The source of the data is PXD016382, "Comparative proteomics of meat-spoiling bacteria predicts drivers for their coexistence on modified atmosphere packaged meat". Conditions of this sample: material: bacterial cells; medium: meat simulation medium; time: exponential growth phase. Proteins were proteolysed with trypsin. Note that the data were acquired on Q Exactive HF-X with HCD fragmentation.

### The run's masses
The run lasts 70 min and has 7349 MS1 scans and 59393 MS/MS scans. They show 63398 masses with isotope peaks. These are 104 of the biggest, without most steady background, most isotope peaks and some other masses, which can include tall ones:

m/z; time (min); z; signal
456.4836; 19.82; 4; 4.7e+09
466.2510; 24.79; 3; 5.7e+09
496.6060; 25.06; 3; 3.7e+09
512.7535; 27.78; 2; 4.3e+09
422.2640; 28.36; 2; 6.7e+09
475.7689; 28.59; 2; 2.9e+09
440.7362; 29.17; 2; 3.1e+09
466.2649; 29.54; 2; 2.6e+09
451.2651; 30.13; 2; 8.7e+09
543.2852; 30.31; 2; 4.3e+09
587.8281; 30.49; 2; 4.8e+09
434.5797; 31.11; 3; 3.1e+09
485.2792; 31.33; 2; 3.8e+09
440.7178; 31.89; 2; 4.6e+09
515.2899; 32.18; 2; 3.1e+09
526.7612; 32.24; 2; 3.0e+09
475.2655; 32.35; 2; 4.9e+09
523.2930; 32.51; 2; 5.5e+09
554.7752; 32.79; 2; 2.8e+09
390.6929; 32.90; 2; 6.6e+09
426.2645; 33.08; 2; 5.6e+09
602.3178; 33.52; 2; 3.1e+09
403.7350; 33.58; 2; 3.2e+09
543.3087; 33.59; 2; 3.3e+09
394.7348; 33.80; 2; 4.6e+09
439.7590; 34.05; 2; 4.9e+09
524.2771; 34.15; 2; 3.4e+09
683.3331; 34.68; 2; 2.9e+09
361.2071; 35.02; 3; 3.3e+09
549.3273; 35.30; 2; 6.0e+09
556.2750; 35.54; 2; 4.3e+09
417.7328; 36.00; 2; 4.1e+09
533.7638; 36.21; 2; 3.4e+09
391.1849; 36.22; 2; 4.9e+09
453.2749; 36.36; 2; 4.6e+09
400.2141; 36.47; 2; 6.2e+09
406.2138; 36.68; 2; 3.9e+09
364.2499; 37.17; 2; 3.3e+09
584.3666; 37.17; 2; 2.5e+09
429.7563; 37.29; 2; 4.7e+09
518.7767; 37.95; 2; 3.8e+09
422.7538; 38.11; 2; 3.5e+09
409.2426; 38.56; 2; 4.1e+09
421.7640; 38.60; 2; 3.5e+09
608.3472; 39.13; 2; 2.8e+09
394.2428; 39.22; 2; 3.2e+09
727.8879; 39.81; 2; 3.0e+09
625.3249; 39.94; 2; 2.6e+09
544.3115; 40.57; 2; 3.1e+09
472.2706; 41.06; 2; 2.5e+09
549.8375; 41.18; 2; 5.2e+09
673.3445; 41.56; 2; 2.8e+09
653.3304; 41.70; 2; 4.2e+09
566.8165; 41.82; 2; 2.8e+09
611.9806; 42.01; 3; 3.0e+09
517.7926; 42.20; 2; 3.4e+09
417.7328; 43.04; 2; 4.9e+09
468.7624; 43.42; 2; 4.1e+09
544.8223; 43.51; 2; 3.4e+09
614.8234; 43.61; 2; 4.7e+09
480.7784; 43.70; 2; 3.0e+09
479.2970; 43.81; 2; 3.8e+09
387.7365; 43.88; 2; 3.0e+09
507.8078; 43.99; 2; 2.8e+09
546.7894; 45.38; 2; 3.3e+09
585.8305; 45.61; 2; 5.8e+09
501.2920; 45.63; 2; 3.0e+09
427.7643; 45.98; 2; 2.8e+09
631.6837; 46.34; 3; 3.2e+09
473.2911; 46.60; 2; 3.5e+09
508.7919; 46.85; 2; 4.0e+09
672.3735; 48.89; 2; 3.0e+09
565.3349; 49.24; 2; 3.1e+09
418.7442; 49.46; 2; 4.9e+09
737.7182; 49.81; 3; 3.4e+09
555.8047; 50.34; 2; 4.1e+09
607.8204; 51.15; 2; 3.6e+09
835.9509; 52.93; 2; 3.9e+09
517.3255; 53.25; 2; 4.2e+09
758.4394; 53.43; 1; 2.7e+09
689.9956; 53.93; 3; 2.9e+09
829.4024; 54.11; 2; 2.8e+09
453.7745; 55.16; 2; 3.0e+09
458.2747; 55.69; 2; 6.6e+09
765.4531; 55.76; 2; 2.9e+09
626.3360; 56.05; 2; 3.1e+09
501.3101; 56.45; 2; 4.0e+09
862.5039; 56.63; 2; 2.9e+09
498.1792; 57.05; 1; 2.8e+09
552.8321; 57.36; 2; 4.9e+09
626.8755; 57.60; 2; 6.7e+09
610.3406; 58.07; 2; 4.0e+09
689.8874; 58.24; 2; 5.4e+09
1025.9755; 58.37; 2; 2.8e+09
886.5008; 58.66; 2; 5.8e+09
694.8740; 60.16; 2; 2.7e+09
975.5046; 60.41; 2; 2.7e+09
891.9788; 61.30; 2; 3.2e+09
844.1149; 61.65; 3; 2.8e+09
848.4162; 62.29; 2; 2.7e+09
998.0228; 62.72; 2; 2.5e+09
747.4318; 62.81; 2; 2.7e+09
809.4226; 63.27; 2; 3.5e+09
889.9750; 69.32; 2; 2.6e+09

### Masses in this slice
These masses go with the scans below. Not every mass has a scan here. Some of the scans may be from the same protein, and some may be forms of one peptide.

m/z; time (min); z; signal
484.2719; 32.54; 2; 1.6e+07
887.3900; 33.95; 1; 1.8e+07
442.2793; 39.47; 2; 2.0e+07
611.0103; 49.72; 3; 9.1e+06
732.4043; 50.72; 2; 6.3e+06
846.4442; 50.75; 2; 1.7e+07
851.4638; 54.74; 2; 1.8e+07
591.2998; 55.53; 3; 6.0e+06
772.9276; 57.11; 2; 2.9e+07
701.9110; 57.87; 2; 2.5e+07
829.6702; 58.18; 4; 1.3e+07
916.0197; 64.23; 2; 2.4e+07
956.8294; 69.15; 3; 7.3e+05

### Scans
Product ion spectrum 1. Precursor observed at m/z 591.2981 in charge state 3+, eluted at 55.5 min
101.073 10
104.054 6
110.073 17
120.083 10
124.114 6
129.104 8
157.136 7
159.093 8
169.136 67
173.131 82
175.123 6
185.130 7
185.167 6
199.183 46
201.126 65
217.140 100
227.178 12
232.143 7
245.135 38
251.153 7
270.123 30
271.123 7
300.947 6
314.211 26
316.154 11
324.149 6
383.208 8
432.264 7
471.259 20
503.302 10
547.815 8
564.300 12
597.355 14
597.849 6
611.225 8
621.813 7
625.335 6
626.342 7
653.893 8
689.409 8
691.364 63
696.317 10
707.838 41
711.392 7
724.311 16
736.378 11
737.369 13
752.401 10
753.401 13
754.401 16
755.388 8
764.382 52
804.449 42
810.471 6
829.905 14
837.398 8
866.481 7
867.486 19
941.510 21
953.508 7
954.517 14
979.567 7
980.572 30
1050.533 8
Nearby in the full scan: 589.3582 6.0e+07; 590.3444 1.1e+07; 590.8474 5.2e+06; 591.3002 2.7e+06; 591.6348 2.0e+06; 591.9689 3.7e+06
Fragment assignments: [(175.123, "y1"), (232.143, "y2"), (432.264, "y4"), (503.302, "y5"), (691.364, "y7"), (804.449, "y8"), (941.510, "y9"), (471.259, "y9²⁺"), (564.300, "y10²⁺"), (621.813, "y11²⁺"), (707.838, "y13²⁺"), (764.382, "y14²⁺"), (829.905, "y15²⁺"), (245.135, "b2"), (217.140, "a2"), (104.054, "M immonium"), (110.073, "H immonium"), (159.093, "W immonium")]
Ranking: {"IMIGDDWHLGMASIGR": "99%"}
Protein: Riboflavin biosynthesis protein (C122C_0307, A0ABP2B6M9)

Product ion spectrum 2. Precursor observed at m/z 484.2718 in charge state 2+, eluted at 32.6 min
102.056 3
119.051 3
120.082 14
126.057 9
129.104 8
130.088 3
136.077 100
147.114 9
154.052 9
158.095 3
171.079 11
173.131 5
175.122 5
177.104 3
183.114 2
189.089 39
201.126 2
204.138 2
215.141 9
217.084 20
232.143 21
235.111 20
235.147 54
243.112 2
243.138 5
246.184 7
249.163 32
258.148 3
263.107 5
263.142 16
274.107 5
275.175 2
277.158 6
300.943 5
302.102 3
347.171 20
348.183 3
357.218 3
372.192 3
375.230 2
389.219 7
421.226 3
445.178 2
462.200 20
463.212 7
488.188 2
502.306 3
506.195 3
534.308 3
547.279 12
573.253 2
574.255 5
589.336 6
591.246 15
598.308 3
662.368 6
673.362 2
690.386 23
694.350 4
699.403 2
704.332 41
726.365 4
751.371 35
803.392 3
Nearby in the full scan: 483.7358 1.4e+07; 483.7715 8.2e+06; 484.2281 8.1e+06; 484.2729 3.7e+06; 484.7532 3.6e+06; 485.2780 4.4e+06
Fragment assignments: [(147.114, "y1"), (275.175, "y2"), (389.219, "y3"), (502.306, "y4"), (589.336, "y5"), (690.386, "y6"), (277.158, "b2"), (129.104, "y1-H2O"), (130.088, "y1-NH3"), (258.148, "y2-NH3"), (372.192, "y3-NH3"), (673.362, "y6-NH3"), (249.163, "a2"), (136.077, "Y immonium")]
Ranking: {"YLTSINQK as its M+1 isotope": "95%"}
Protein: Riboflavin biosynthesis protein (C122C_0307, A0ABP2B6M9)

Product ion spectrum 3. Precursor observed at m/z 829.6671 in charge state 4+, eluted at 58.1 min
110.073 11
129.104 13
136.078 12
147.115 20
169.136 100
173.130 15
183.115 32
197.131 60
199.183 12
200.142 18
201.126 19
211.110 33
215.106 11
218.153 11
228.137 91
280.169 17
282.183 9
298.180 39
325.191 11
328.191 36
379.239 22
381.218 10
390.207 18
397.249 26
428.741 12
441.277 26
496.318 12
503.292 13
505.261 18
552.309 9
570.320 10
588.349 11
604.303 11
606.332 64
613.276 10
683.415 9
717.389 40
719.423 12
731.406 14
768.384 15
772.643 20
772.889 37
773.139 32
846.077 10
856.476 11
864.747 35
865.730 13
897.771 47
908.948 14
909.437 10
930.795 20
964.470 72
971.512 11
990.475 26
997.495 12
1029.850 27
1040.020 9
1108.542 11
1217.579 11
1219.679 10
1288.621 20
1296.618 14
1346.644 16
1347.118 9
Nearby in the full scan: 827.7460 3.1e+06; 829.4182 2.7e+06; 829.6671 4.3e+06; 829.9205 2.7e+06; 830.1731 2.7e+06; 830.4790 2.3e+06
Fragment assignments: [(147.115, "y1"), (218.153, "y2"), (381.218, "y3"), (606.332, "y5"), (719.423, "y6"), (856.476, "y7"), (428.741, "y7²⁺"), (971.512, "y8"), (1217.579, "y10"), (1288.621, "y11"), (908.948, "y17²⁺"), (990.475, "y18²⁺"), (1040.020, "y19²⁺"), (1108.542, "y20²⁺"), (1296.618, "y24²⁺"), (864.747, "y24³⁺"), (897.771, "y25³⁺"), (930.795, "y26³⁺"), (964.470, "y27³⁺"), (997.495, "y28³⁺"), (1029.850, "y29³⁺"), (772.643, "y29⁴⁺"), (228.137, "b2"), (325.191, "b3"), (129.104, "y1-H2O"), (201.126, "y2-NH3"), (211.110, "b2-NH3"), (1346.644, "b26-NH3²⁺"), (200.142, "a2"), (169.136, "int(PV-CO)"), (197.131, "int(PV)"), (215.106, "int(DV)"), (280.169, "int(PVT-H2O)"), (298.180, "int(PVT)"), (397.249, "int(PVTV)"), (496.318, "int(PVTVV)"), (110.073, "H immonium"), (136.078, "Y immonium"), (772.889, "y29⁴⁺+i"), (773.139, "y29⁴⁺+2i")]
Ranking: {"LNPVTVVGGFDHVYGGDVSIADMDHLPQYAK as its M+1 isotope": "99%"}
Protein: Riboflavin biosynthesis protein (C122C_0307, A0ABP2B6M9)

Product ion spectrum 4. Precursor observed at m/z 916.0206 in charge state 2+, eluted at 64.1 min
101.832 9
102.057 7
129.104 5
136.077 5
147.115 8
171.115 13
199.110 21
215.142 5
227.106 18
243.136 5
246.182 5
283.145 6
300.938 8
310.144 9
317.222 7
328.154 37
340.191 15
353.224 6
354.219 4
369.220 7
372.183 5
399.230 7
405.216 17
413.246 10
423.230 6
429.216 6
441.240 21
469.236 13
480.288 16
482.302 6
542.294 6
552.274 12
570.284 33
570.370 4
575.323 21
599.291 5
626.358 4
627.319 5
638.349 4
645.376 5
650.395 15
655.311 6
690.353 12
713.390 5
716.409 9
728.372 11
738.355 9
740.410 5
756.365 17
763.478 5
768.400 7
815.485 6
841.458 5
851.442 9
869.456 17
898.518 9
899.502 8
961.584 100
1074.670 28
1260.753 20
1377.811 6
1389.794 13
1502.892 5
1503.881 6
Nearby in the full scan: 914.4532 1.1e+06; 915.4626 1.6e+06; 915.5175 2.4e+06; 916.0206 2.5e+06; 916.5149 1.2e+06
Fragment assignments: [(147.115, "y1"), (246.182, "y2"), (317.222, "y3"), (480.288, "y4"), (650.395, "y6"), (763.478, "y7"), (961.584, "y9"), (1074.670, "y10"), (1260.753, "y11"), (1389.794, "y12"), (1502.892, "y13"), (199.110, "b2"), (328.154, "b3"), (441.240, "b4"), (570.284, "b5"), (756.365, "b6"), (869.456, "b7"), (129.104, "y1-H2O"), (310.144, "b3-H2O"), (423.230, "b4-H2O"), (552.274, "b5-H2O"), (738.355, "b6-H2O"), (851.442, "b7-H2O"), (171.115, "a2"), (413.246, "a4"), (728.372, "a6"), (841.458, "a7"), (215.142, "int(TI)"), (227.106, "int(PE)"), (243.136, "int(EL)"), (340.191, "int(PEL)"), (369.220, "int(PTIG)"), (372.183, "int(ELE)"), (405.216, "int(GIYA)"), (429.216, "int(LEW)"), (469.236, "int(PELE)"), (482.302, "int(PTIGI)"), (768.400, "int(PELEWL)"), (102.057, "E immonium"), (136.077, "Y immonium")]
Ranking: {"TPELEWLPTIGIYAVK as its M+1 isotope": "99%"}
Protein: Riboflavin biosynthesis protein (C122C_0307, A0ABP2B6M9)

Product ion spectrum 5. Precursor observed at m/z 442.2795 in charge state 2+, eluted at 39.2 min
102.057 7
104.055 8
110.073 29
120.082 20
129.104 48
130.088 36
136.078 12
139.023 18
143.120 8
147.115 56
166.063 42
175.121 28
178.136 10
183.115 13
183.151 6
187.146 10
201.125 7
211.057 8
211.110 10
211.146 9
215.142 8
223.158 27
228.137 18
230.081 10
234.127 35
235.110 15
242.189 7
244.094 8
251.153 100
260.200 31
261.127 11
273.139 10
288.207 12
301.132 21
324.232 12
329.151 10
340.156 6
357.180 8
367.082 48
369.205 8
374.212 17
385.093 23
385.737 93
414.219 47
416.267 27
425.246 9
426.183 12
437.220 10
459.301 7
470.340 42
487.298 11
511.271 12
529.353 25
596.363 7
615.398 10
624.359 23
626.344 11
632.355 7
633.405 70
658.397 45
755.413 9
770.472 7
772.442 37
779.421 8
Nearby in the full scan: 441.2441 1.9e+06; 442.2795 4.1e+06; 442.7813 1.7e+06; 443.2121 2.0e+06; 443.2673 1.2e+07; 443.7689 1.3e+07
Fragment assignments: [(147.115, "y1"), (260.200, "y2"), (470.340, "y4"), (633.405, "y5"), (770.472, "y6"), (385.737, "y6²⁺"), (251.153, "b2"), (414.219, "b3"), (511.271, "b4"), (624.359, "b5"), (129.104, "y1-H2O"), (130.088, "y1-NH3"), (242.189, "y2-H2O"), (223.158, "a2"), (596.363, "a5"), (183.151, "int(PI-CO)"), (211.146, "int(PI)"), (261.127, "int(YP)"), (273.139, "int(HY-CO)"), (301.132, "int(HY)"), (324.232, "int(PIL)"), (374.212, "int(YPI)"), (487.298, "int(YPIL)"), (110.073, "H immonium"), (136.078, "Y immonium")]
Ranking: {"LHYPILK": "99%"}
Protein: Riboflavin biosynthesis protein (C122C_0307, A0ABP2B6M9)

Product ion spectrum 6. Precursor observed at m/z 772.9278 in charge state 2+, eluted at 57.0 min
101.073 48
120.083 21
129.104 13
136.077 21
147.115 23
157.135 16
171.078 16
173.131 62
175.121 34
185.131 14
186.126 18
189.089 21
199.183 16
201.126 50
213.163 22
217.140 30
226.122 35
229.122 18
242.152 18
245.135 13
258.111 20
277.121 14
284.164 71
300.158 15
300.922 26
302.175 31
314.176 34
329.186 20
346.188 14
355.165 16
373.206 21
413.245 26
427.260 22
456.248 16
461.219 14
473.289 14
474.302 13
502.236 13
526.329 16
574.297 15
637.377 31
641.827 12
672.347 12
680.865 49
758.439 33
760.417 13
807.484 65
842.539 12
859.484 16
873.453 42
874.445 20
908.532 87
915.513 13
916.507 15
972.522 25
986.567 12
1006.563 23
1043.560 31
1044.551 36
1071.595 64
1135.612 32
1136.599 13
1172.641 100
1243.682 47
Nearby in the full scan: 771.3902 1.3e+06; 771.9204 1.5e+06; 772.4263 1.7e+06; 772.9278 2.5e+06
Fragment assignments: [(175.121, "y1"), (760.417, "y6"), (1006.563, "y8"), (1135.612, "y9"), (680.865, "y11²⁺"), (185.131, "b2"), (672.347, "y11-NH3²⁺"), (157.135, "a2"), (101.073, "Q immonium"), (120.083, "F immonium")]
Ranking: {"LAPQEFVNQVIMR": "90%"}
Protein: Riboflavin biosynthesis protein (C122C_0307, A0ABP2B6M9)

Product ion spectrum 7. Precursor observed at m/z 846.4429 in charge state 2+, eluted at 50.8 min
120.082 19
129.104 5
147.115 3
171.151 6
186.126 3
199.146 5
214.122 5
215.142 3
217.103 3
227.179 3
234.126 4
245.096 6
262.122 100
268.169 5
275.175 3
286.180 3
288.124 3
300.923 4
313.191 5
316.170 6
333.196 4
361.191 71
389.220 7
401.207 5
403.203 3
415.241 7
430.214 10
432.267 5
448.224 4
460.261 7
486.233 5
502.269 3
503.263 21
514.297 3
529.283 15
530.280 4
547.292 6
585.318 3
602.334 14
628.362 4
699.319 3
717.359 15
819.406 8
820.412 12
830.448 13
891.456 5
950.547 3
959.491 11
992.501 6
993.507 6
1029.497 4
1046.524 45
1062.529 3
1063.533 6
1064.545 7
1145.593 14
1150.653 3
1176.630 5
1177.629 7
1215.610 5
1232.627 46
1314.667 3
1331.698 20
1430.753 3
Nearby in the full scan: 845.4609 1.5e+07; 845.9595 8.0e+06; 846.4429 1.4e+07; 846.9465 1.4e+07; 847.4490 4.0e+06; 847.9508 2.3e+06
Fragment assignments: [(147.115, "y1"), (275.175, "y2"), (389.220, "y3"), (503.263, "y4"), (602.334, "y5"), (717.359, "y6"), (830.448, "y7"), (959.491, "y8"), (1046.524, "y9"), (1145.593, "y10"), (1232.627, "y11"), (1331.698, "y12"), (262.122, "b2"), (361.191, "b3"), (460.261, "b4"), (547.292, "b5"), (129.104, "y1-H2O"), (486.233, "y4-NH3"), (1029.497, "y9-NH3"), (1215.610, "y11-NH3"), (1314.667, "y12-NH3"), (245.096, "b2-NH3"), (529.283, "b5-H2O"), (234.126, "a2"), (333.196, "a3"), (432.267, "a4"), (171.151, "int(VV-CO)"), (186.126, "int(NV-CO)"), (199.146, "int(VV)"), (214.122, "int(NV)"), (313.191, "int(NVV)"), (120.082, "F immonium")]
Ranking: {"FNVVSVSELDVNNQK": "99%"}
Protein: Riboflavin biosynthesis protein (C122C_0307, A0ABP2B6M9)
Probable co-eluting peptide: LTADILATAPAPESYR (2+, m/z 844.96): b2 215.142, b3 286.180, b4 401.207, b5 514.297, y7 819.406, y10 1062.529

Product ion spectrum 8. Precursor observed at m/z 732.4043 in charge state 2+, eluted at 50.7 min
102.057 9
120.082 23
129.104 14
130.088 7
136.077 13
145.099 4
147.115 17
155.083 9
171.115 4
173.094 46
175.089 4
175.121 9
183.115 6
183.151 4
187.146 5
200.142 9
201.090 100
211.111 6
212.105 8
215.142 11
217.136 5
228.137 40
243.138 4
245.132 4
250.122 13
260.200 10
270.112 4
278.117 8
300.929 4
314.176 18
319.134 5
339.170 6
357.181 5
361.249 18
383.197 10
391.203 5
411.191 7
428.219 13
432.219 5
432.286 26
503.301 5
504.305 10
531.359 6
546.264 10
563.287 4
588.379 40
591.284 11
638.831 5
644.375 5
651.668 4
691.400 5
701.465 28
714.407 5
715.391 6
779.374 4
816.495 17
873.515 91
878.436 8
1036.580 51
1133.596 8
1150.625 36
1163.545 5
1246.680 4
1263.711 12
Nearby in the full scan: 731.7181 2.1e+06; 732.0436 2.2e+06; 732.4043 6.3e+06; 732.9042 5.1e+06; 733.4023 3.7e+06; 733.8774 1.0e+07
Fragment assignments: [(147.115, "y1"), (260.200, "y2"), (361.249, "y3"), (432.286, "y4"), (531.359, "y5"), (588.379, "y6"), (701.465, "y7"), (816.495, "y8"), (873.515, "y9"), (1036.580, "y10"), (1150.625, "y11"), (1263.711, "y12"), (201.090, "b2"), (314.176, "b3"), (428.219, "b4"), (591.284, "b5"), (129.104, "y1-H2O"), (130.088, "y1-NH3"), (1133.596, "y11-NH3"), (1246.680, "y12-NH3"), (411.191, "b4-NH3"), (173.094, "a2"), (563.287, "a5"), (171.115, "int(IG)"), (187.146, "int(TL-CO)"), (200.142, "int(LN-CO)"), (215.142, "int(TL)"), (228.137, "int(LN)"), (243.138, "int(EL)"), (250.122, "int(NY-CO)"), (278.117, "int(NY)"), (339.170, "int(ELN-H2O)"), (357.181, "int(ELN)"), (391.203, "int(LNY)"), (102.057, "E immonium"), (136.077, "Y immonium")]
Ranking: {"AELNYGDIGVATLK": "90%"}
Protein: DUF1828 domain-containing protein (C122C_1454, A0A9Q3SX71)

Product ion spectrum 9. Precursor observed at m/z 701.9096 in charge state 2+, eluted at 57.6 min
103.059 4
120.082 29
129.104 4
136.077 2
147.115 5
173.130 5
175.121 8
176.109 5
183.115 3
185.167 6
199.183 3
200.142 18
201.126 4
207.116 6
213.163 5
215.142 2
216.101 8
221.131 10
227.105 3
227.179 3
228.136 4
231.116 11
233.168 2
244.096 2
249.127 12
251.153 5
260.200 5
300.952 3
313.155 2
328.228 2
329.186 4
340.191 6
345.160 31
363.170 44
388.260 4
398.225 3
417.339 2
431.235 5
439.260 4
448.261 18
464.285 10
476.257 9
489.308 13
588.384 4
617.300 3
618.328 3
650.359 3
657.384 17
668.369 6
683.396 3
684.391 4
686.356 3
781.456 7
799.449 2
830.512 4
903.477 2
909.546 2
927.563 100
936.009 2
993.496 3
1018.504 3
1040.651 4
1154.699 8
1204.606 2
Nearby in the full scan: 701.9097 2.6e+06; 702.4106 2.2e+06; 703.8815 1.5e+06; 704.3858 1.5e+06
Fragment assignments: [(147.115, "y1"), (260.200, "y2"), (388.260, "y3"), (489.308, "y4"), (588.384, "y5"), (830.512, "y7"), (927.563, "y8"), (464.285, "y8²⁺"), (1040.651, "y9"), (1154.699, "y10"), (249.127, "b2"), (363.170, "b3"), (476.257, "b4"), (129.104, "y1-H2O"), (909.546, "y8-H2O"), (231.116, "b2-H2O"), (345.160, "b3-H2O"), (221.131, "a2"), (448.261, "a4"), (185.167, "int(LV-CO)"), (200.142, "int(NI-CO)"), (213.163, "int(LV)"), (216.101, "int(TN)"), (227.105, "int(PE)"), (228.136, "int(NI)"), (329.186, "int(TNI)"), (340.191, "int(IPE)"), (439.260, "int(PELV)"), (668.369, "int(PELVTQ)"), (120.082, "F immonium")]
Ranking: {"FTNIPELVTQLK": "99%"}
Protein: Riboflavin biosynthesis protein (C122C_0307, A0ABP2B6M9)
Probable co-eluting peptide: SLSVDWVLDASGR (2+, m/z 702.87): y1 175.121, b2 201.126, y6 618.328, y8 903.477, y9 1018.504, y11 1204.606

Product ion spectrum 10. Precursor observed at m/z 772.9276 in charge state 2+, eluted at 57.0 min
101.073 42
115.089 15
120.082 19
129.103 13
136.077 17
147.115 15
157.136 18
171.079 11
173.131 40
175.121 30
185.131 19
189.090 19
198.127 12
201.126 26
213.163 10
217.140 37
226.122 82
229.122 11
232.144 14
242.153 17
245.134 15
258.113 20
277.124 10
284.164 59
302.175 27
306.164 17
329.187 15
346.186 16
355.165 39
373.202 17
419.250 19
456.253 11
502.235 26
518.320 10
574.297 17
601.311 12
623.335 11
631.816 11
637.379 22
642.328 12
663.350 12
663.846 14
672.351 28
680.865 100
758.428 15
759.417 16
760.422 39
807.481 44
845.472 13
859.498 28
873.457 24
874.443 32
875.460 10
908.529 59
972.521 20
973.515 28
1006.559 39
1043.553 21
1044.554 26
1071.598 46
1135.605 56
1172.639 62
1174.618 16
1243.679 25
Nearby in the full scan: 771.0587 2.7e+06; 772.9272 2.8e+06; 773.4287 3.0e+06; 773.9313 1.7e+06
Same precursor as scan 6 and at about the same time. Recurring here: that scan's b2, y1, y6, y8, y9 and y11²⁺.
Fragment assignments: [(175.121, "y1"), (306.164, "y2"), (419.250, "y3"), (518.320, "y4"), (760.422, "y6"), (859.498, "y7"), (1006.559, "y8"), (1135.605, "y9"), (680.865, "y11²⁺"), (185.131, "b2"), (623.335, "y10-H2O²⁺"), (672.351, "y11-NH3²⁺"), (157.136, "a2"), (355.165, "int(PQE)"), (502.235, "int(PQEF)"), (601.311, "int(PQEFV)"), (101.073, "Q immonium"), (120.082, "F immonium")]
Ranking: {"LAPQEFVNQVIMR": "99%"}
Protein: Riboflavin biosynthesis protein (C122C_0307, A0ABP2B6M9)

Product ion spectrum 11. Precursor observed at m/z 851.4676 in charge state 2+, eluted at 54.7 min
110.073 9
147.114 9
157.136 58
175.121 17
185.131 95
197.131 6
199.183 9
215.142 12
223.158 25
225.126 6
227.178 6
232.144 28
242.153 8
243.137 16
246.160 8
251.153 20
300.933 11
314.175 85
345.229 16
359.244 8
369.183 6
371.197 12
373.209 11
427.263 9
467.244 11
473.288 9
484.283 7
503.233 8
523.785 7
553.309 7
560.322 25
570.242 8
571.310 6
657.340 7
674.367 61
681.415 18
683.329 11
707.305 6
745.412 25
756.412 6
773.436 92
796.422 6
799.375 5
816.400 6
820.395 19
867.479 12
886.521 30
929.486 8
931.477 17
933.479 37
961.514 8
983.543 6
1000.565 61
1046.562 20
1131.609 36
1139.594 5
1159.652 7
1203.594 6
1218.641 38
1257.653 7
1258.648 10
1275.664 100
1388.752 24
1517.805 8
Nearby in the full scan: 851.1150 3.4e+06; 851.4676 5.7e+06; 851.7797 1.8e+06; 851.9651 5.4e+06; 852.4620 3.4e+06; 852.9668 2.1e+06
Fragment assignments: [(175.121, "y1"), (232.144, "y2"), (345.229, "y3"), (473.288, "y4"), (560.322, "y5"), (674.367, "y6"), (773.436, "y7"), (886.521, "y8"), (1000.565, "y9"), (1131.609, "y10"), (1218.641, "y11"), (1275.664, "y12"), (1388.752, "y13"), (1517.805, "y14"), (185.131, "b2"), (314.175, "b3"), (427.263, "b4"), (484.283, "b5"), (571.310, "b6"), (816.400, "b8"), (929.486, "b9"), (657.340, "y6-NH3"), (756.412, "y7-NH3"), (983.543, "y9-NH3"), (1257.653, "y12-H2O"), (553.309, "b6-H2O"), (799.375, "b8-NH3"), (157.136, "a2"), (215.142, "int(LE-CO)"), (225.126, "int(LE-H2O)"), (242.153, "int(QL)"), (243.137, "int(LE)")]
Ranking: {"ALELGSMNIVNSQLGR": "90%"}
Protein: Riboflavin biosynthesis protein (C122C_0307, A0ABP2B6M9)

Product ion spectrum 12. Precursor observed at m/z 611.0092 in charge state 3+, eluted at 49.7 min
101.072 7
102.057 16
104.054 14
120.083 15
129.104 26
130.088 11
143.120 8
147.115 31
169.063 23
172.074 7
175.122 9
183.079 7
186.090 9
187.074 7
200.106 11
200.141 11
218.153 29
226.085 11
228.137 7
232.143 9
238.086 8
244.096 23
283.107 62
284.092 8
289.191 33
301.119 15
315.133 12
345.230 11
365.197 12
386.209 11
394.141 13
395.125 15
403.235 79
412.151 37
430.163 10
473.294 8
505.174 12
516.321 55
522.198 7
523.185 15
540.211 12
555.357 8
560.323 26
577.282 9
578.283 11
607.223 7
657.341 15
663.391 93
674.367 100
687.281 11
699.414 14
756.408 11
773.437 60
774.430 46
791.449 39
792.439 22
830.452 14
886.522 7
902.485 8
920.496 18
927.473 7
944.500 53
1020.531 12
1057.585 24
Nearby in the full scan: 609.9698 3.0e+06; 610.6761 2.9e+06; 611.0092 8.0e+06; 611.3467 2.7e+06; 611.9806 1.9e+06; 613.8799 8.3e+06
Fragment assignments: [(175.122, "y1"), (232.143, "y2"), (345.230, "y3"), (473.294, "y4"), (560.323, "y5"), (674.367, "y6"), (773.437, "y7"), (886.522, "y8"), (200.141, "b2"), (555.357, "b5"), (699.414, "b7"), (830.452, "b8"), (944.500, "b9"), (1057.585, "b10"), (657.341, "y6-NH3"), (756.408, "y7-NH3"), (927.473, "b9-NH3"), (386.209, "int(SQLG)"), (101.072, "Q immonium"), (102.057, "E immonium"), (104.054, "M immonium")]
Ranking: {"KALELGSMNIVNSQLGR as its M+1 isotope": "99%"}
Protein: Riboflavin biosynthesis protein (C122C_0307, A0ABP2B6M9)

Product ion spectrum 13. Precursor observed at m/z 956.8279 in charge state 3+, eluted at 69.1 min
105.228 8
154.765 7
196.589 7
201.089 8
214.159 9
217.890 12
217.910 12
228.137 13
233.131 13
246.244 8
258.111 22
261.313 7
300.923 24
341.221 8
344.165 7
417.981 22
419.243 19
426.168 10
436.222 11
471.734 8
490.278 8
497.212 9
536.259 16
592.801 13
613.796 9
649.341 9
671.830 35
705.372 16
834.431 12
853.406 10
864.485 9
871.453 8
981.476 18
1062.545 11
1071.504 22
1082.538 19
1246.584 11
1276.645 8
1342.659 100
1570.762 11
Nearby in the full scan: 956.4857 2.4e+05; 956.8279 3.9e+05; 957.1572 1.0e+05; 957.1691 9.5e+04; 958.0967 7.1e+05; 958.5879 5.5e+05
Fragment assignments: [(419.243, "y3"), (490.278, "y4"), (705.372, "y6"), (834.431, "y7"), (981.476, "y8"), (1082.538, "y9"), (1342.659, "y11"), (671.830, "y11²⁺"), (1276.645, "y23²⁺"), (258.111, "b2"), (1071.504, "b11"), (426.168, "b4-H2O"), (497.212, "b5-H2O"), (853.406, "b9-H2O"), (201.089, "int(EA)"), (228.137, "int(IN)"), (341.221, "int(IIN)")]
Ranking: {"EQGEALTAAAEIINIPYTFESQAPFR as its M+2 isotope": "65%", "EQGEALTAAAEIIN[+0.9840]IPYTFESQAPFR as its M+1 isotope": "25%"}
A deamidated peptide is hard to tell from a heavier isotope of the unmodified one.
Protein: DUF1828 domain-containing protein (C122C_1454, A0A9Q3SX71)

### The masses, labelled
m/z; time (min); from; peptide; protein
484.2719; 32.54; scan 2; YLTSINQK as its M+1 isotope; Riboflavin biosynthesis protein (A0ABP2B6M9)
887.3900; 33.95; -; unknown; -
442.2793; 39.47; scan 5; LHYPILK; Riboflavin biosynthesis protein (A0ABP2B6M9)
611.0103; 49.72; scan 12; KALELGSMNIVNSQLGR as its M+1 isotope; Riboflavin biosynthesis protein (A0ABP2B6M9)
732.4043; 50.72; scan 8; AELNYGDIGVATLK; DUF1828 domain-containing protein (A0A9Q3SX71)
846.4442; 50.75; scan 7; FNVVSVSELDVNNQK; Riboflavin biosynthesis protein (A0ABP2B6M9)
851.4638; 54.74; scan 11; ALELGSMNIVNSQLGR; Riboflavin biosynthesis protein (A0ABP2B6M9)
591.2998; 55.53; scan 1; IMIGDDWHLGMASIGR; Riboflavin biosynthesis protein (A0ABP2B6M9)
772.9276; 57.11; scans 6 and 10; LAPQEFVNQVIMR; Riboflavin biosynthesis protein (A0ABP2B6M9)
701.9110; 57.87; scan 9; FTNIPELVTQLK; Riboflavin biosynthesis protein (A0ABP2B6M9)
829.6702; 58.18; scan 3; LNPVTVVGGFDHVYGGDVSIADMDHLPQYAK as its M+1 isotope; Riboflavin biosynthesis protein (A0ABP2B6M9)
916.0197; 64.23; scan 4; TPELEWLPTIGIYAVK as its M+1 isotope; Riboflavin biosynthesis protein (A0ABP2B6M9)
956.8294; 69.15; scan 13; EQGEALTAAAEIINIPYTFESQAPFR as its M+2 isotope (uncertain); DUF1828 domain-containing protein (A0A9Q3SX71)

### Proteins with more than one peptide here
- Scans 1, 2, 3, 4, 5, 6, 7, 9, 10, 11 and 12: 10 peptides of Riboflavin biosynthesis protein (C122C_0307, A0ABP2B6M9). These scans cover residues 7-13, 76-83, 107-150, 153-167, 175-191, 218-249 and 291-302 of its 316 residues.
- Scans 8 and 13: 2 peptides of DUF1828 domain-containing protein (C122C_1454, A0A9Q3SX71). These scans cover residues 10-35 and 57-70 of its 126 residues.